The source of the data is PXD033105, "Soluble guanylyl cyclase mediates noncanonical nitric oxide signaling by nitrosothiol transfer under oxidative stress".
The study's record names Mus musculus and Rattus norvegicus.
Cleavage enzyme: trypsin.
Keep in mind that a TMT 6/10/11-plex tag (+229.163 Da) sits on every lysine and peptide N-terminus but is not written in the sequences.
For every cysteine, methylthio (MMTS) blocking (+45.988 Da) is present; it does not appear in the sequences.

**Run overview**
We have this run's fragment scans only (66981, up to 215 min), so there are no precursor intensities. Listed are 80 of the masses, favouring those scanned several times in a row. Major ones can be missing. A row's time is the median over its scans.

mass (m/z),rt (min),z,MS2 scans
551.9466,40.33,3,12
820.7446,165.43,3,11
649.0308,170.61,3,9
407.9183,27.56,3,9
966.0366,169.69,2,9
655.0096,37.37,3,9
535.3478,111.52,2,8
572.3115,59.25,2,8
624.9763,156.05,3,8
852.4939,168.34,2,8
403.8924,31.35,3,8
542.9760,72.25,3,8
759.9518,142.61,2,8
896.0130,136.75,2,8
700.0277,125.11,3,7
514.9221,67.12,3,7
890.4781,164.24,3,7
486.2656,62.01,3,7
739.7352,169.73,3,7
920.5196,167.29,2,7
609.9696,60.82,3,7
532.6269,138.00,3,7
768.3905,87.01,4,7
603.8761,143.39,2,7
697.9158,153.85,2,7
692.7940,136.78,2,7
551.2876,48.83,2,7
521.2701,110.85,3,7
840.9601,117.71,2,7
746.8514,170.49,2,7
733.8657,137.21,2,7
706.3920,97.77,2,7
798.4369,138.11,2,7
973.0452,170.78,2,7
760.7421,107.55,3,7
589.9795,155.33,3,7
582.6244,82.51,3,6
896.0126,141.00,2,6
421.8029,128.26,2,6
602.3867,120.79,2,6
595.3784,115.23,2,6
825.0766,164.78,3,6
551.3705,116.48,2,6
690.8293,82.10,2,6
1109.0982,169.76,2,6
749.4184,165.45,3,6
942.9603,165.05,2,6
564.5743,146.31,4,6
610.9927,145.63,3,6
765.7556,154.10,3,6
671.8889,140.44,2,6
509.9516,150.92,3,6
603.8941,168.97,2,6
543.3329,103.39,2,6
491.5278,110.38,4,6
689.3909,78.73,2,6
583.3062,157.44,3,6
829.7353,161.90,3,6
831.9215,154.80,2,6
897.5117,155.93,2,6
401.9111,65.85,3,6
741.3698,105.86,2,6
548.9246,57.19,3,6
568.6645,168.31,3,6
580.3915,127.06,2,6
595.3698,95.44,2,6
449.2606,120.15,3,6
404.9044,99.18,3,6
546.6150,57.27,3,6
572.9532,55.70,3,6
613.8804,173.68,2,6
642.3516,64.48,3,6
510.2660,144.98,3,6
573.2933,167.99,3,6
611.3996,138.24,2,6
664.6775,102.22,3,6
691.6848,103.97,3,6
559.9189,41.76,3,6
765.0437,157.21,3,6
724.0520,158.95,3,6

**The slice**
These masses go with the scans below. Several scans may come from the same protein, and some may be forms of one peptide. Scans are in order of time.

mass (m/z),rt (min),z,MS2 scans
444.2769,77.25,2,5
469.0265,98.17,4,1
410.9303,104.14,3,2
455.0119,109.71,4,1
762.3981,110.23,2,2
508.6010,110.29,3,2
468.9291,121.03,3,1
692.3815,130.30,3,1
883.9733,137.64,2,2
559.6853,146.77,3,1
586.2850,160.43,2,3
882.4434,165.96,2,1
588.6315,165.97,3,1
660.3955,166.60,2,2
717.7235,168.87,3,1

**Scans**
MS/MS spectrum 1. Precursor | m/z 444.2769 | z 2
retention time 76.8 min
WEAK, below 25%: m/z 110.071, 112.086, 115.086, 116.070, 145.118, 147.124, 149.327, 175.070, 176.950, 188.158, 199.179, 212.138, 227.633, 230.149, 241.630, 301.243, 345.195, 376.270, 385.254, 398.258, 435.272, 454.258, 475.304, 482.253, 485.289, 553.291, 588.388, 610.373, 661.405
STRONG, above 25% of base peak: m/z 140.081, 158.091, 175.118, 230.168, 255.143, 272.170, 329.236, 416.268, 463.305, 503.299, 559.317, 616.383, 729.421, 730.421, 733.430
Assigned peaks: nothing assigned
Hits: no reliable match

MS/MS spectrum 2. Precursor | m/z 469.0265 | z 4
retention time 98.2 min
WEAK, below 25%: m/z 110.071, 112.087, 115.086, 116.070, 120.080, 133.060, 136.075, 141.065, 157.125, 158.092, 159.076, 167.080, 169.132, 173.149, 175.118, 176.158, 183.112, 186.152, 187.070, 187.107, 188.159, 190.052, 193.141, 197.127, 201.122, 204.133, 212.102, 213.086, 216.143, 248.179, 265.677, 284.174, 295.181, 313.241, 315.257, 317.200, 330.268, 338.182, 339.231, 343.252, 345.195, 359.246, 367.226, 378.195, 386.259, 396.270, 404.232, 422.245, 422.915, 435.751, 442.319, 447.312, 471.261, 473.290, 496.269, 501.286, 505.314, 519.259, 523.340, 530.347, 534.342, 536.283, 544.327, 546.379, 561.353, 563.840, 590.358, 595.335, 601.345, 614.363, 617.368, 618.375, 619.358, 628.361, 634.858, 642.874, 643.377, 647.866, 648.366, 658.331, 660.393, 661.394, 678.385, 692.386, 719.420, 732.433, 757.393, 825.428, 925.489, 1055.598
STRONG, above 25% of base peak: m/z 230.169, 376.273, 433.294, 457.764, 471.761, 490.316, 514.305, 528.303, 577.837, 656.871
Assigned peaks: 376.273: y1 +K; 490.316: y2 +N; 561.353: y3 +A; 618.375: y4 +G; 719.420: y5 +T; 317.200: b1 +S; 404.232: b2 +S; 519.259: b3 +D; 338.182: b4^2 +R; 471.761: b7^2 +PVA; 1055.598: b8 +L; 528.303: b8^2; 577.837: b9^2 +V; 628.361: b10^2 +T; 656.871: b11^2 +G; 692.386: b12^2 +A; 359.246: y1-NH3; 473.290: y2-NH3; 544.327: y3-NH3; 601.345: y4-NH3; 658.331: b4-NH3; 378.195: b5-NH3^2; 925.489: b7-NH3; 619.358: b10-H2O^2; 647.866: b11-H2O^2; 141.065: TG-H2O internal; 159.076: TG internal; 169.132: PV-CO internal; 183.112: VT-H2O internal; 197.127: PV internal; 201.122: VT internal; 112.087: imm. R-NH3; 230.169: tag ion; 648.366: b11-H2O^2+i
Hits: {"SSDRPVALVTGANK": "very high, 99%"}
From: Carbonyl reductase [NADPH] 1 (Cbr1, P47727, Rattus norvegicus)

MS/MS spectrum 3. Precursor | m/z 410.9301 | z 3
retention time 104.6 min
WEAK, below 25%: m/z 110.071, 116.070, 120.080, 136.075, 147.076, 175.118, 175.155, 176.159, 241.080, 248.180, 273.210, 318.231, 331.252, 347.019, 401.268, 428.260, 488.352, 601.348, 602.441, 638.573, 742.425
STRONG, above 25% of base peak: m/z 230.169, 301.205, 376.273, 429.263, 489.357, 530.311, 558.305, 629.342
Assigned peaks: 376.273: y1 +K; 489.357: y2 +L; 602.441: y3 +I; 301.205: b1 +A; 429.263: b2 +Q; 558.305: b3 +E; 629.342: b4 +A; 742.425: b5 +I; 273.210: a1; 401.268: a2; 530.311: a3; 601.348: a4; 230.169: tag ion
Hits: {"AQEAILK": "very high, 99%"}
From: Erythrocyte membrane protein band 4.1-like 2 (Epb41l2, A0A0G2K162, Rattus norvegicus)

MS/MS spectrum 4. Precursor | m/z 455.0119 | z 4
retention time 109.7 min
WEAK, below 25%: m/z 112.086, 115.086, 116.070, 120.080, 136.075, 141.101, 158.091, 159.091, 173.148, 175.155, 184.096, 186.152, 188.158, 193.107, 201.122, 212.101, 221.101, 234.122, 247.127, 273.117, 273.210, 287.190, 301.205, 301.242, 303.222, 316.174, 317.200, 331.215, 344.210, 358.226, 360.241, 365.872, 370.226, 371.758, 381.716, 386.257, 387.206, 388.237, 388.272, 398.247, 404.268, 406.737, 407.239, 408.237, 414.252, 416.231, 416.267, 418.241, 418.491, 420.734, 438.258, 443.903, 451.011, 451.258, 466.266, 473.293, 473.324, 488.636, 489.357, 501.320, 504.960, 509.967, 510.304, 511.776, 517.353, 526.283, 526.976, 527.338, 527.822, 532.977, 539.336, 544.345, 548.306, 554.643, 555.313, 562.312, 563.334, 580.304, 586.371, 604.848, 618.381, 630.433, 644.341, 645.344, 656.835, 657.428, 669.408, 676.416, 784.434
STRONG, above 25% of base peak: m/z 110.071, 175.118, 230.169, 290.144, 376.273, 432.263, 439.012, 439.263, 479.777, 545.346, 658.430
Assigned peaks: 175.118: y1 +R; 290.144: y2 +D; 381.716: y4^2 +KD; 438.258: y5^2 +L; 511.776: y6^2 +M[Oxidation]; 580.304: y7^2 +H; 387.206: y7^3; 331.215: b1 +T; 432.263: b2 +T; 545.346: b3 +L; 658.430: b4 +L; 398.247: b5^2 +H; 509.967: b9^3; 548.306: b10^3 +D; 158.091: y1-NH3; 273.117: y2-NH3; 479.777: y6-CH4SO^2; 414.252: b2-H2O; 527.338: b3-H2O; 303.222: a1; 404.268: a2; 517.353: a3; 630.433: a4; 439.012: prec-CH4SO^4; 473.293: KD internal; 586.371: LKD internal; 618.381: M[Oxidation]LK internal; 110.071: imm. H; 112.086: imm. R-NH3; 230.169: tag ion; 439.263: prec-CH4SO^4+i; 510.304: b9^3+i
Hits: {"TTLLHM[Oxidation]LKDDR": "very high, 99%"}
From: Small COPII coat GTPase SAR1B (Sar1b, Q5HZY2, Rattus norvegicus)

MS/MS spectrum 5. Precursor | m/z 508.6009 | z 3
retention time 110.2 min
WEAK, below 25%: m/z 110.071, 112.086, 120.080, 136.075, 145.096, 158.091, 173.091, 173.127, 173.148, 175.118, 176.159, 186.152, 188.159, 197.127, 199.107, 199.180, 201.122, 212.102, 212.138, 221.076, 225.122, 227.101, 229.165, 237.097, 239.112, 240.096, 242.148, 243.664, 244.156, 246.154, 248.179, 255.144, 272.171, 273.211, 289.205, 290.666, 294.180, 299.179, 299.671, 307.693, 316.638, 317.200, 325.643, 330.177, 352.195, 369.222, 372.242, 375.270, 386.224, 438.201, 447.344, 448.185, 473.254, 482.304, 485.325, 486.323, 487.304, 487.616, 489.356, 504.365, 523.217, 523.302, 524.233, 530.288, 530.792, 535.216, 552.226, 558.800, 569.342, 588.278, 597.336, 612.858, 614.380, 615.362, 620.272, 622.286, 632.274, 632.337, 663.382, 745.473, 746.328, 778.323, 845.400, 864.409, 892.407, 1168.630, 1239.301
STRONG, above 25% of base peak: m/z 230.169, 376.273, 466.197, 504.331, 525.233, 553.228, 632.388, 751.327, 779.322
Assigned peaks: 376.273: y1 +K; 504.331: y2 +Q; 632.388: y3 +Q; 745.473: y4 +L; 317.200: b1 +S; 466.197: b2 +C; 553.228: b3 +S; 779.322: b5 +PE; 892.407: b6 +L; 486.323: y2-H2O; 487.304: y2-NH3; 244.156: y2-NH3^2; 614.380: y3-H2O; 615.362: y3-NH3; 448.185: b2-H2O; 535.216: b3-H2O; 632.274: b4-H2O; 289.205: a1; 438.201: a2; 525.233: a3; 751.327: a5; 864.409: a6; 199.107: PE-CO internal; 227.101: PE internal; 242.148: LQ internal; 230.169: tag ion
Hits: {"SCSPELQQK": "very high, 99%"}
From: Carbonyl reductase [NADPH] 1 (Cbr1, P47727, Rattus norvegicus)

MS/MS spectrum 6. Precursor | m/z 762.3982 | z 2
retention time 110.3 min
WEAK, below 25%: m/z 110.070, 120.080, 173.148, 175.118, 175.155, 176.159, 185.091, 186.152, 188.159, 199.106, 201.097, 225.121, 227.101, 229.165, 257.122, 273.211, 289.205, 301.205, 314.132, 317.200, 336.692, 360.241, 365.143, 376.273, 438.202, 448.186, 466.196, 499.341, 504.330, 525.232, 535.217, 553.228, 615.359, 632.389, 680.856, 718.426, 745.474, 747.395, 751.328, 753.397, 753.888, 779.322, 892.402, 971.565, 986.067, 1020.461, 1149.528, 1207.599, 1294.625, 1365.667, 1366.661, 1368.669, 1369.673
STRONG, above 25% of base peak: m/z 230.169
The same neutral mass as scan 5, in a different charge state and at about the same time. Recurring here: that scan's b2, b3, b5, b6, y1, y2, y3 and y4.
Assigned peaks: 376.273: y1 +K; 504.330: y2 +Q; 632.389: y3 +Q; 745.474: y4 +L; 971.565: y6 +PE; 1207.599: y8 +CS; 317.200: b1 +S; 466.196: b2 +C; 553.228: b3 +S; 779.322: b5 +PE; 892.402: b6 +L; 1020.461: b7 +Q; 615.359: y3-NH3; 448.186: b2-H2O; 535.217: b3-H2O; 289.205: a1; 438.202: a2; 525.232: a3; 751.328: a5; 753.397: prec-H2O^2; 753.888: prec-NH3^2; 185.091: SP internal; 199.106: PE-CO internal; 227.101: PE internal; 257.122: QQ internal; 314.132: SPE internal; 230.169: tag ion
Hits: {"SCSPELQQK": "very high, 99%"}
From: Carbonyl reductase [NADPH] 1 (Cbr1, P47727, Rattus norvegicus)

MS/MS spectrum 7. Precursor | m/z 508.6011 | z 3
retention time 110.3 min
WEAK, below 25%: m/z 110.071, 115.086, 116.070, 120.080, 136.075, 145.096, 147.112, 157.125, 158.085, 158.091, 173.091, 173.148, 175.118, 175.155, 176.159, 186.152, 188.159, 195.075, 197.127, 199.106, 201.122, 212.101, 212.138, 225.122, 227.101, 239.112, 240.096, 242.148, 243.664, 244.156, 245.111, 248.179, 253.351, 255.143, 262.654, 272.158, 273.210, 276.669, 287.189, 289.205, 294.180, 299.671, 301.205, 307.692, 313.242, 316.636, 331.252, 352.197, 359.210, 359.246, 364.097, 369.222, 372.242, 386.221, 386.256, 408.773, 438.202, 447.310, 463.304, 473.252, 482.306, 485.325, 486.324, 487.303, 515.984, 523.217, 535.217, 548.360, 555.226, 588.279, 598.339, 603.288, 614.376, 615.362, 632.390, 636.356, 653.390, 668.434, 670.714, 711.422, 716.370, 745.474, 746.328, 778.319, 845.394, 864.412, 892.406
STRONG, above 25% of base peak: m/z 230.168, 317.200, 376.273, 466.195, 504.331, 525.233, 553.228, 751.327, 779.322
Same neutral mass as scan 6, at another charge and at about the same time. The peaks in common include scan 6's b2, b3, b5, b6, y1, y2, y3 and y4.
Assigned peaks: 376.273: y1 +K; 504.331: y2 +Q; 632.390: y3 +Q; 745.474: y4 +L; 317.200: b1 +S; 466.195: b2 +C; 553.228: b3 +S; 779.322: b5 +PE; 892.406: b6 +L; 359.246: y1-NH3; 486.324: y2-H2O; 487.303: y2-NH3; 244.156: y2-NH3^2; 614.376: y3-H2O; 615.362: y3-NH3; 535.217: b3-H2O; 289.205: a1; 438.202: a2; 525.233: a3; 751.327: a5; 864.412: a6; 199.106: PE-CO internal; 227.101: PE internal; 242.148: LQ internal; 230.168: tag ion
Hits: {"SCSPELQQK": "very high, 99%"}
From: Carbonyl reductase [NADPH] 1 (Cbr1, P47727, Rattus norvegicus)

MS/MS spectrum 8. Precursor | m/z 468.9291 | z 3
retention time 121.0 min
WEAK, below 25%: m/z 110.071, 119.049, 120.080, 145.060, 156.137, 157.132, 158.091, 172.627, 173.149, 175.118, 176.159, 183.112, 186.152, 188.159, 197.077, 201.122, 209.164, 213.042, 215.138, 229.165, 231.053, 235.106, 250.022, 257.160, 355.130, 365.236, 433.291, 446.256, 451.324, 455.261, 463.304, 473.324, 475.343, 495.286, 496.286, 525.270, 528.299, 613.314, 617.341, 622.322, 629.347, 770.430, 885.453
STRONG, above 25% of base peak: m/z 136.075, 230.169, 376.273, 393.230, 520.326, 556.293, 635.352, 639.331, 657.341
Assigned peaks: nothing assigned
Hits: no confident match

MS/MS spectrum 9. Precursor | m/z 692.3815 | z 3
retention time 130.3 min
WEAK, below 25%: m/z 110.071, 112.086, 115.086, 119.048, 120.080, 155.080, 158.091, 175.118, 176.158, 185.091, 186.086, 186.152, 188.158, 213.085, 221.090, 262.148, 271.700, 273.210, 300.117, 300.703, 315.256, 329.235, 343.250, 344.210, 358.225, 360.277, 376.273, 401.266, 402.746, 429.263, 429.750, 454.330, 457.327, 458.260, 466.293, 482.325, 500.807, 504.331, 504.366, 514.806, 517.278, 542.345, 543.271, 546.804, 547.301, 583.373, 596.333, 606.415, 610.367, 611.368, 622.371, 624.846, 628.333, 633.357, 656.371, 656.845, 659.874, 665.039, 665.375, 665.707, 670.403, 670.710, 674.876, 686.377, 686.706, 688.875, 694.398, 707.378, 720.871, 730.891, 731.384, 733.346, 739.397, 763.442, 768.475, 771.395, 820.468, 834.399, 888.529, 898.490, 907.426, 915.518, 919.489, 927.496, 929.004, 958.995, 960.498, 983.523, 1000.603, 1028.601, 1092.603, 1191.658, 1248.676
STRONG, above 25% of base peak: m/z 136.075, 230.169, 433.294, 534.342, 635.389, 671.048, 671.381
Assigned peaks: 376.273: y1 +K; 433.294: y2 +G; 534.342: y3 +T; 635.389: y4 +T; 763.442: y5 +Q; 820.468: y6 +G; 983.523: y7 +Y; 343.250: b1 +L; 1092.603: b7; 546.804: b7^2; 628.333: b8^2 +Y; 656.845: b9^2 +G; 720.871: b10^2 +Q; 771.395: b11^2 +T; 482.325: b2-NH3; 611.368: b3-NH3; 915.518: b6-CH4SO; 1028.601: b7-CH4SO; 1191.658: b8-CH4SO; 315.256: a1; 671.048: prec-CH4SO^3; 686.377: prec-H2O^3; 686.706: prec-NH3^3; 112.086: imm. R-NH3; 120.080: imm. F; 136.075: imm. Y; 230.169: tag ion; 671.381: prec-CH4SO^3+i
Hits: {"LREM[Oxidation]FGLYGQTTGK": "very high, 99%"}
From: Small COPII coat GTPase SAR1B (Sar1b, Q5HZY2, Rattus norvegicus)

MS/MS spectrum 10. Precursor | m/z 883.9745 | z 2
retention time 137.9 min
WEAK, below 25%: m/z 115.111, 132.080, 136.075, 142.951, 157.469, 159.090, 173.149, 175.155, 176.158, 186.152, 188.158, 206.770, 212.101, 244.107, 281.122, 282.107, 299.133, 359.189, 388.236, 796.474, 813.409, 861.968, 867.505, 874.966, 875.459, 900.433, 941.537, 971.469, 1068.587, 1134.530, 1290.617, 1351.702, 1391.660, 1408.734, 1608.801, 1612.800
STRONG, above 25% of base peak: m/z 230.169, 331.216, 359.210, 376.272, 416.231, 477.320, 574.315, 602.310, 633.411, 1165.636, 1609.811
Assigned peaks: 376.272: y1 +K; 477.320: y2 +T; 633.411: y4 +GV; 796.474: y5 +Y; 867.505: y6 +A; 1068.587: y8 +NS; 1165.636: y9 +P; 1351.702: y10 +W; 1408.734: y11 +G; 359.210: b1 +E; 416.231: b2 +G; 602.310: b3 +W; 813.409: b5 +PN; 900.433: b6 +S; 971.469: b7 +A; 1134.530: b8 +Y; 1290.617: b10 +GV; 1391.660: b11 +T; 331.216: a1; 388.236: a2; 574.315: a3; 874.966: prec-H2O^2; 875.459: prec-NH3^2; 212.101: PN internal; 244.107: GW internal; 281.122: PNS-H2O internal; 299.133: PNS internal; 136.075: imm. Y; 159.090: imm. W; 230.169: tag ion
Hits: {"EGWPNSAYGVTK": "very high, 99%"}
From: Carbonyl reductase [NADPH] 1 (Cbr1, P47727, Rattus norvegicus)

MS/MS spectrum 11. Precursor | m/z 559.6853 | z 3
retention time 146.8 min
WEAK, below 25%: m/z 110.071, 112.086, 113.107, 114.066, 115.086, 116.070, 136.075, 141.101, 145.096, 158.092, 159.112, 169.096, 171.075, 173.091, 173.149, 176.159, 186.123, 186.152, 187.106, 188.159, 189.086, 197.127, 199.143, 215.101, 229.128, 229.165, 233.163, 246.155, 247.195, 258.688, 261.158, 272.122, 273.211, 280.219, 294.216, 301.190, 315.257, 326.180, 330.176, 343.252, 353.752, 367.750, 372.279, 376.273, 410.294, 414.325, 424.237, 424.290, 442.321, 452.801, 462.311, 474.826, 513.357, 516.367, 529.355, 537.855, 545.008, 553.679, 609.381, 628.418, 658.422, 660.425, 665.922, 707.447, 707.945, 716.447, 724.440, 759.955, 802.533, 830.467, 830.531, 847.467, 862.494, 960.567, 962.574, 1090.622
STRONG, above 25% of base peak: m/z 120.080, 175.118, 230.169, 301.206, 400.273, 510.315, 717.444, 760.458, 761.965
Assigned peaks: 175.118: y1 +R; 246.155: y2 +A; 658.422: y6; 830.467: y8 +GD; 1090.622: y10 +FL; 294.216: b1^2 +K; 367.750: b2^2 +F; 424.290: b3^2 +L; 452.801: b4^2 +G; 510.315: b5^2 +D; 609.381: b7^2 +VV; 665.922: b8^2 +L; 716.447: b9^2 +T; 158.092: y1-NH3; 229.128: y2-NH3; 330.176: y3-NH3; 707.447: b9-H2O^2; 553.679: prec-H2O^3; 272.122: GDV internal; 112.086: imm. R-NH3; 120.080: imm. F; 230.169: tag ion
Hits: {"KFLGDVVLTAR": "very high, 99%"}
From: Carbonyl reductase [NADPH] 1 (Cbr1, P47727, Rattus norvegicus)

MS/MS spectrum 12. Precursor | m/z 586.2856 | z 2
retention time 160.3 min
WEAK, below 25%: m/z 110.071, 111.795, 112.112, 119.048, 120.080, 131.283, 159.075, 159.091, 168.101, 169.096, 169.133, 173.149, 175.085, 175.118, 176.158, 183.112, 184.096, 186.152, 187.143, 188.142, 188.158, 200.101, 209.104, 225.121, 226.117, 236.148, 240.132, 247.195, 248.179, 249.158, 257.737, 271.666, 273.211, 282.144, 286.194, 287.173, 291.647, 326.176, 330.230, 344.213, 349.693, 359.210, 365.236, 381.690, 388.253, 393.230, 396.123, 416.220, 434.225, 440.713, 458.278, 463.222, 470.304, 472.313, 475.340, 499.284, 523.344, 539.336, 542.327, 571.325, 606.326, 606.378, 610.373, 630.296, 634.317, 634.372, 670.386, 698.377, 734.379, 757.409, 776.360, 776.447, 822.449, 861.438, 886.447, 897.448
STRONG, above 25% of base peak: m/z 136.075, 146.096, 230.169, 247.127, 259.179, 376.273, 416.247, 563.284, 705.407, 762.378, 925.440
Assigned peaks: 247.127: y2 +ID; 416.247: b1 +W; 563.284: b2 +M[Oxidation]; 634.317: b3 +A; 762.378: b4 +Q; 925.440: b5 +Y; 499.284: b2-CH4SO; 698.377: b4-CH4SO; 861.438: b5-CH4SO; 388.253: a1; 606.326: a3; 734.379: a4; 897.448: a5; 136.075: imm. Y; 159.091: imm. W; 230.169: tag ion
Hits: {"WM[Oxidation]AQYID": "very high, 98%"}
From: Small COPII coat GTPase SAR1B (Sar1b, Q5HZY2, Rattus norvegicus)

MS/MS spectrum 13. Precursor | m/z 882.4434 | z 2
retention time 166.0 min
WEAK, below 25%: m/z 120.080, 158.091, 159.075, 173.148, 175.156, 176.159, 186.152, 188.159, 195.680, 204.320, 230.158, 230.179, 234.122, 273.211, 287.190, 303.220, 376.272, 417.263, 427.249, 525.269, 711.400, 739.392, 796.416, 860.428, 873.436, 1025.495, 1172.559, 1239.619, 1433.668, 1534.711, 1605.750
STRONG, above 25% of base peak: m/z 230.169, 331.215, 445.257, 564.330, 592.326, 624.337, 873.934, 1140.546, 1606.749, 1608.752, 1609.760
Assigned peaks: 376.272: y1 +K; 525.269: y2 +C; 624.337: y3 +V; 1025.495: y7; 1172.559: y8 +F; 1433.668: y10 +NF; 331.215: b1 +T; 445.257: b2 +N; 592.326: b3 +F; 739.392: b4 +F; 796.416: b5 +G; 1140.546: b8 +TQD; 1239.619: b9 +V; 427.249: b2-H2O; 303.220: a1; 417.263: a2; 564.330: a3; 711.400: a4; 873.436: prec-H2O^2; 873.934: prec-NH3^2; 159.075: GT internal; 120.080: imm. F; 230.169: tag ion
Hits: {"TNFFGTQDVCK": "very high, 99%"}
From: Carbonyl reductase [NADPH] 1 (Cbr1, P47727, Rattus norvegicus)

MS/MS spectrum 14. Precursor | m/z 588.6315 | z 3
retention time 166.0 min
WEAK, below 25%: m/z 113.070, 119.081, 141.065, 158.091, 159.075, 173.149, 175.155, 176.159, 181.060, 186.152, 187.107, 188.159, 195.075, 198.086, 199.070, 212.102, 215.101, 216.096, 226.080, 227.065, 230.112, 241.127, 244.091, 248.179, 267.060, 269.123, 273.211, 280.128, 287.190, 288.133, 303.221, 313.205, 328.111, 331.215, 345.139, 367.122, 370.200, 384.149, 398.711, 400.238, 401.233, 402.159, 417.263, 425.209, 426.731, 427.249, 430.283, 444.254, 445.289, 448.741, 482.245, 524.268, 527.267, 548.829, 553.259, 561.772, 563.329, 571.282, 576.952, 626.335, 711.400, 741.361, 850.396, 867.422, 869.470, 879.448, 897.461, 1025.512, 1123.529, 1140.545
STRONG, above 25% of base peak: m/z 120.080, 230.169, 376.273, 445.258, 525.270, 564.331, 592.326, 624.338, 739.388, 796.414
Same neutral mass as scan 13, at another charge and at about the same time. Shared peaks include that scan's b2, b3, b4, b5, b8, y1, y2 and y3.
Assigned peaks: 376.273: y1 +K; 525.270: y2 +C; 624.338: y3 +V; 867.422: y5 +QD; 331.215: b1 +T; 445.258: b2 +N; 592.326: b3 +F; 739.388: b4 +F; 796.414: b5 +G; 897.461: b6 +T; 1025.512: b7 +Q; 1140.545: b8 +D; 850.396: y5-NH3; 425.209: y5-H2O^2; 427.249: b2-H2O; 879.448: b6-H2O; 1123.529: b8-NH3; 303.221: a1; 417.263: a2; 564.331: a3; 711.400: a4; 869.470: a6; 141.065: GT-H2O internal; 159.075: GT internal; 187.107: DV-CO internal; 212.102: TQ-H2O internal; 215.101: DV internal; 216.096: QD-CO internal; 230.112: TQ internal; 244.091: QD internal; 345.139: TQD internal; 402.159: GTQD internal; 120.080: imm. F; 230.169: tag ion
Hits: {"TNFFGTQDVCK": "very high, 99%"}
From: Carbonyl reductase [NADPH] 1 (Cbr1, P47727, Rattus norvegicus)

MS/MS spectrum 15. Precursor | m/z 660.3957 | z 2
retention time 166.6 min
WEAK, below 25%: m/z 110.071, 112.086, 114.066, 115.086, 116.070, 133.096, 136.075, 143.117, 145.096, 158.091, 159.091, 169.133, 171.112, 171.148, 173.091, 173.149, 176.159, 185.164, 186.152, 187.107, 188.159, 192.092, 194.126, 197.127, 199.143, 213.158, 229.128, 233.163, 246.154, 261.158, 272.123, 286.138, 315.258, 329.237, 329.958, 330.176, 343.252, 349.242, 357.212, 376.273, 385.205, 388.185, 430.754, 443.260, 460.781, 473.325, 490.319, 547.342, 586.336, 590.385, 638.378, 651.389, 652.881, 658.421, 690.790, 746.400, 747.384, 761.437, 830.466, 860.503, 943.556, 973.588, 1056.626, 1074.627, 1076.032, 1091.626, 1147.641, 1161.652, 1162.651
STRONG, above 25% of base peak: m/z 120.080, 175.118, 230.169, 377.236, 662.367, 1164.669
Relative to scan 11, this peptide measures about 357.26 Da lighter. Recurring here: scan 11's y1, y2, y6 and y8.
Assigned peaks: 175.118: y1 +R; 246.154: y2 +A; 658.421: y6; 830.466: y8 +GD; 943.556: y9 +L; 377.236: b1 +F; 490.319: b2 +L; 547.342: b3 +G; 662.367: b4 +D; 761.437: b5 +V; 860.503: b6 +V; 973.588: b7 +L; 1074.627: b8 +T; 158.091: y1-NH3; 229.128: y2-NH3; 330.176: y3-NH3; 443.260: y4-NH3; 1056.626: b8-H2O; 349.242: a1; 651.389: prec-H2O^2; 143.117: LG-CO internal; 145.096: TA-CO internal; 171.112: LG internal; 171.148: VV-CO internal; 173.091: TA internal; 185.164: VL-CO internal; 199.143: VV internal; 213.158: VL internal; 272.123: GDV internal; 286.138: LGD internal; 385.205: LGDV internal; 112.086: imm. R-NH3; 120.080: imm. F; 230.169: tag ion
Hits: {"FLGDVVLTAR": "very high, 99%"}
From: Carbonyl reductase [NADPH] 1 (Cbr1, P47727, Rattus norvegicus)

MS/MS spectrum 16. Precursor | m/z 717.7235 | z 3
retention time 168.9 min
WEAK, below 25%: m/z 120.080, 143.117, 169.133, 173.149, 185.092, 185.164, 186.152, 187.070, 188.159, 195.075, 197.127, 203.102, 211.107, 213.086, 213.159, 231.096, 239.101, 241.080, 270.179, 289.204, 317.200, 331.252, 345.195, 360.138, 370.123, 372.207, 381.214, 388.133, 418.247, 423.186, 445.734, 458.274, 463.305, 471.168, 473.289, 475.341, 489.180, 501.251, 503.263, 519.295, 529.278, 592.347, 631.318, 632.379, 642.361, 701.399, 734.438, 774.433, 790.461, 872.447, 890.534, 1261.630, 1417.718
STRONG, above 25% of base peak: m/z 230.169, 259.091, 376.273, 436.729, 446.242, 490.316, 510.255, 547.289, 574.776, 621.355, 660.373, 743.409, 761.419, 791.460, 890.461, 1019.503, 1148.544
Assigned peaks: 376.273: y1 +K; 490.316: y2 +N; 621.355: y3 +M; 734.438: y4 +L; 791.460: y5 +G; 890.534: y6 +V; 317.200: b1 +S; 446.242: b2 +E; 547.289: b3 +T; 660.373: b4 +I; 761.419: b5 +T; 890.461: b6 +E; 1019.503: b7 +E; 1148.544: b8 +E; 1261.630: b9 +L; 1417.718: b11 +VG; 473.289: y2-NH3; 774.433: y5-NH3; 529.278: b3-H2O; 642.361: b4-H2O; 743.409: b5-H2O; 872.447: b6-H2O; 289.204: a1; 418.247: a2; 519.295: a3; 632.379: a4; 185.164: LV-CO internal; 203.102: ET-CO internal; 213.086: ET-H2O internal; 213.159: LV internal; 231.096: ET internal; 241.080: EE-H2O internal; 259.091: EE internal; 270.179: LVG internal; 360.138: TEE internal; 370.123: EEE-H2O internal; 388.133: EEE internal; 489.180: TEEE internal; 230.169: tag ion
Hits: {"SETITEEELVGLMNK": "very high, 99%"}
From: Carbonyl reductase [NADPH] 1 (Cbr1, P47727, Rattus norvegicus)

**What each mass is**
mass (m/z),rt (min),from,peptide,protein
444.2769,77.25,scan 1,unknown,-
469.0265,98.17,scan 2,SSDRPVALVTGANK,Cbr1
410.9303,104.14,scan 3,AQEAILK,Epb41l2
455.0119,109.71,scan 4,TTLLHM[Oxidation]LKDDR,Sar1b
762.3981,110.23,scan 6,SCSPELQQK,Cbr1
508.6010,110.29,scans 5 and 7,SCSPELQQK,Cbr1
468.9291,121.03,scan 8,unknown,-
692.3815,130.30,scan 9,LREM[Oxidation]FGLYGQTTGK,Sar1b
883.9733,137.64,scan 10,EGWPNSAYGVTK,Cbr1
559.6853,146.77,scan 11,KFLGDVVLTAR,Cbr1
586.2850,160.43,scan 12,WM[Oxidation]AQYID,Sar1b
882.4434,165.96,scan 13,TNFFGTQDVCK,Cbr1
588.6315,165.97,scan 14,TNFFGTQDVCK,Cbr1
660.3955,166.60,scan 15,FLGDVVLTAR,Cbr1
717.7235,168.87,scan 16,SETITEEELVGLMNK,Cbr1

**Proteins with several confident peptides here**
- Scans 2, 5, 6, 7, 10, 11, 13, 14, 15 and 16: 7 peptides of Carbonyl reductase [NADPH] 1 (Cbr1, P47727, Rattus norvegicus). These scans cover residues 2-15, 28-38, 113-123, 149-157, 160-174 and 187-198 of its 277 residues.
- Scans 4, 9 and 12: 3 peptides of Small COPII coat GTPase SAR1B (Sar1b, Q5HZY2, Rattus norvegicus). These scans cover residues 39-49, 147-160 and 192-198 of its 198 residues.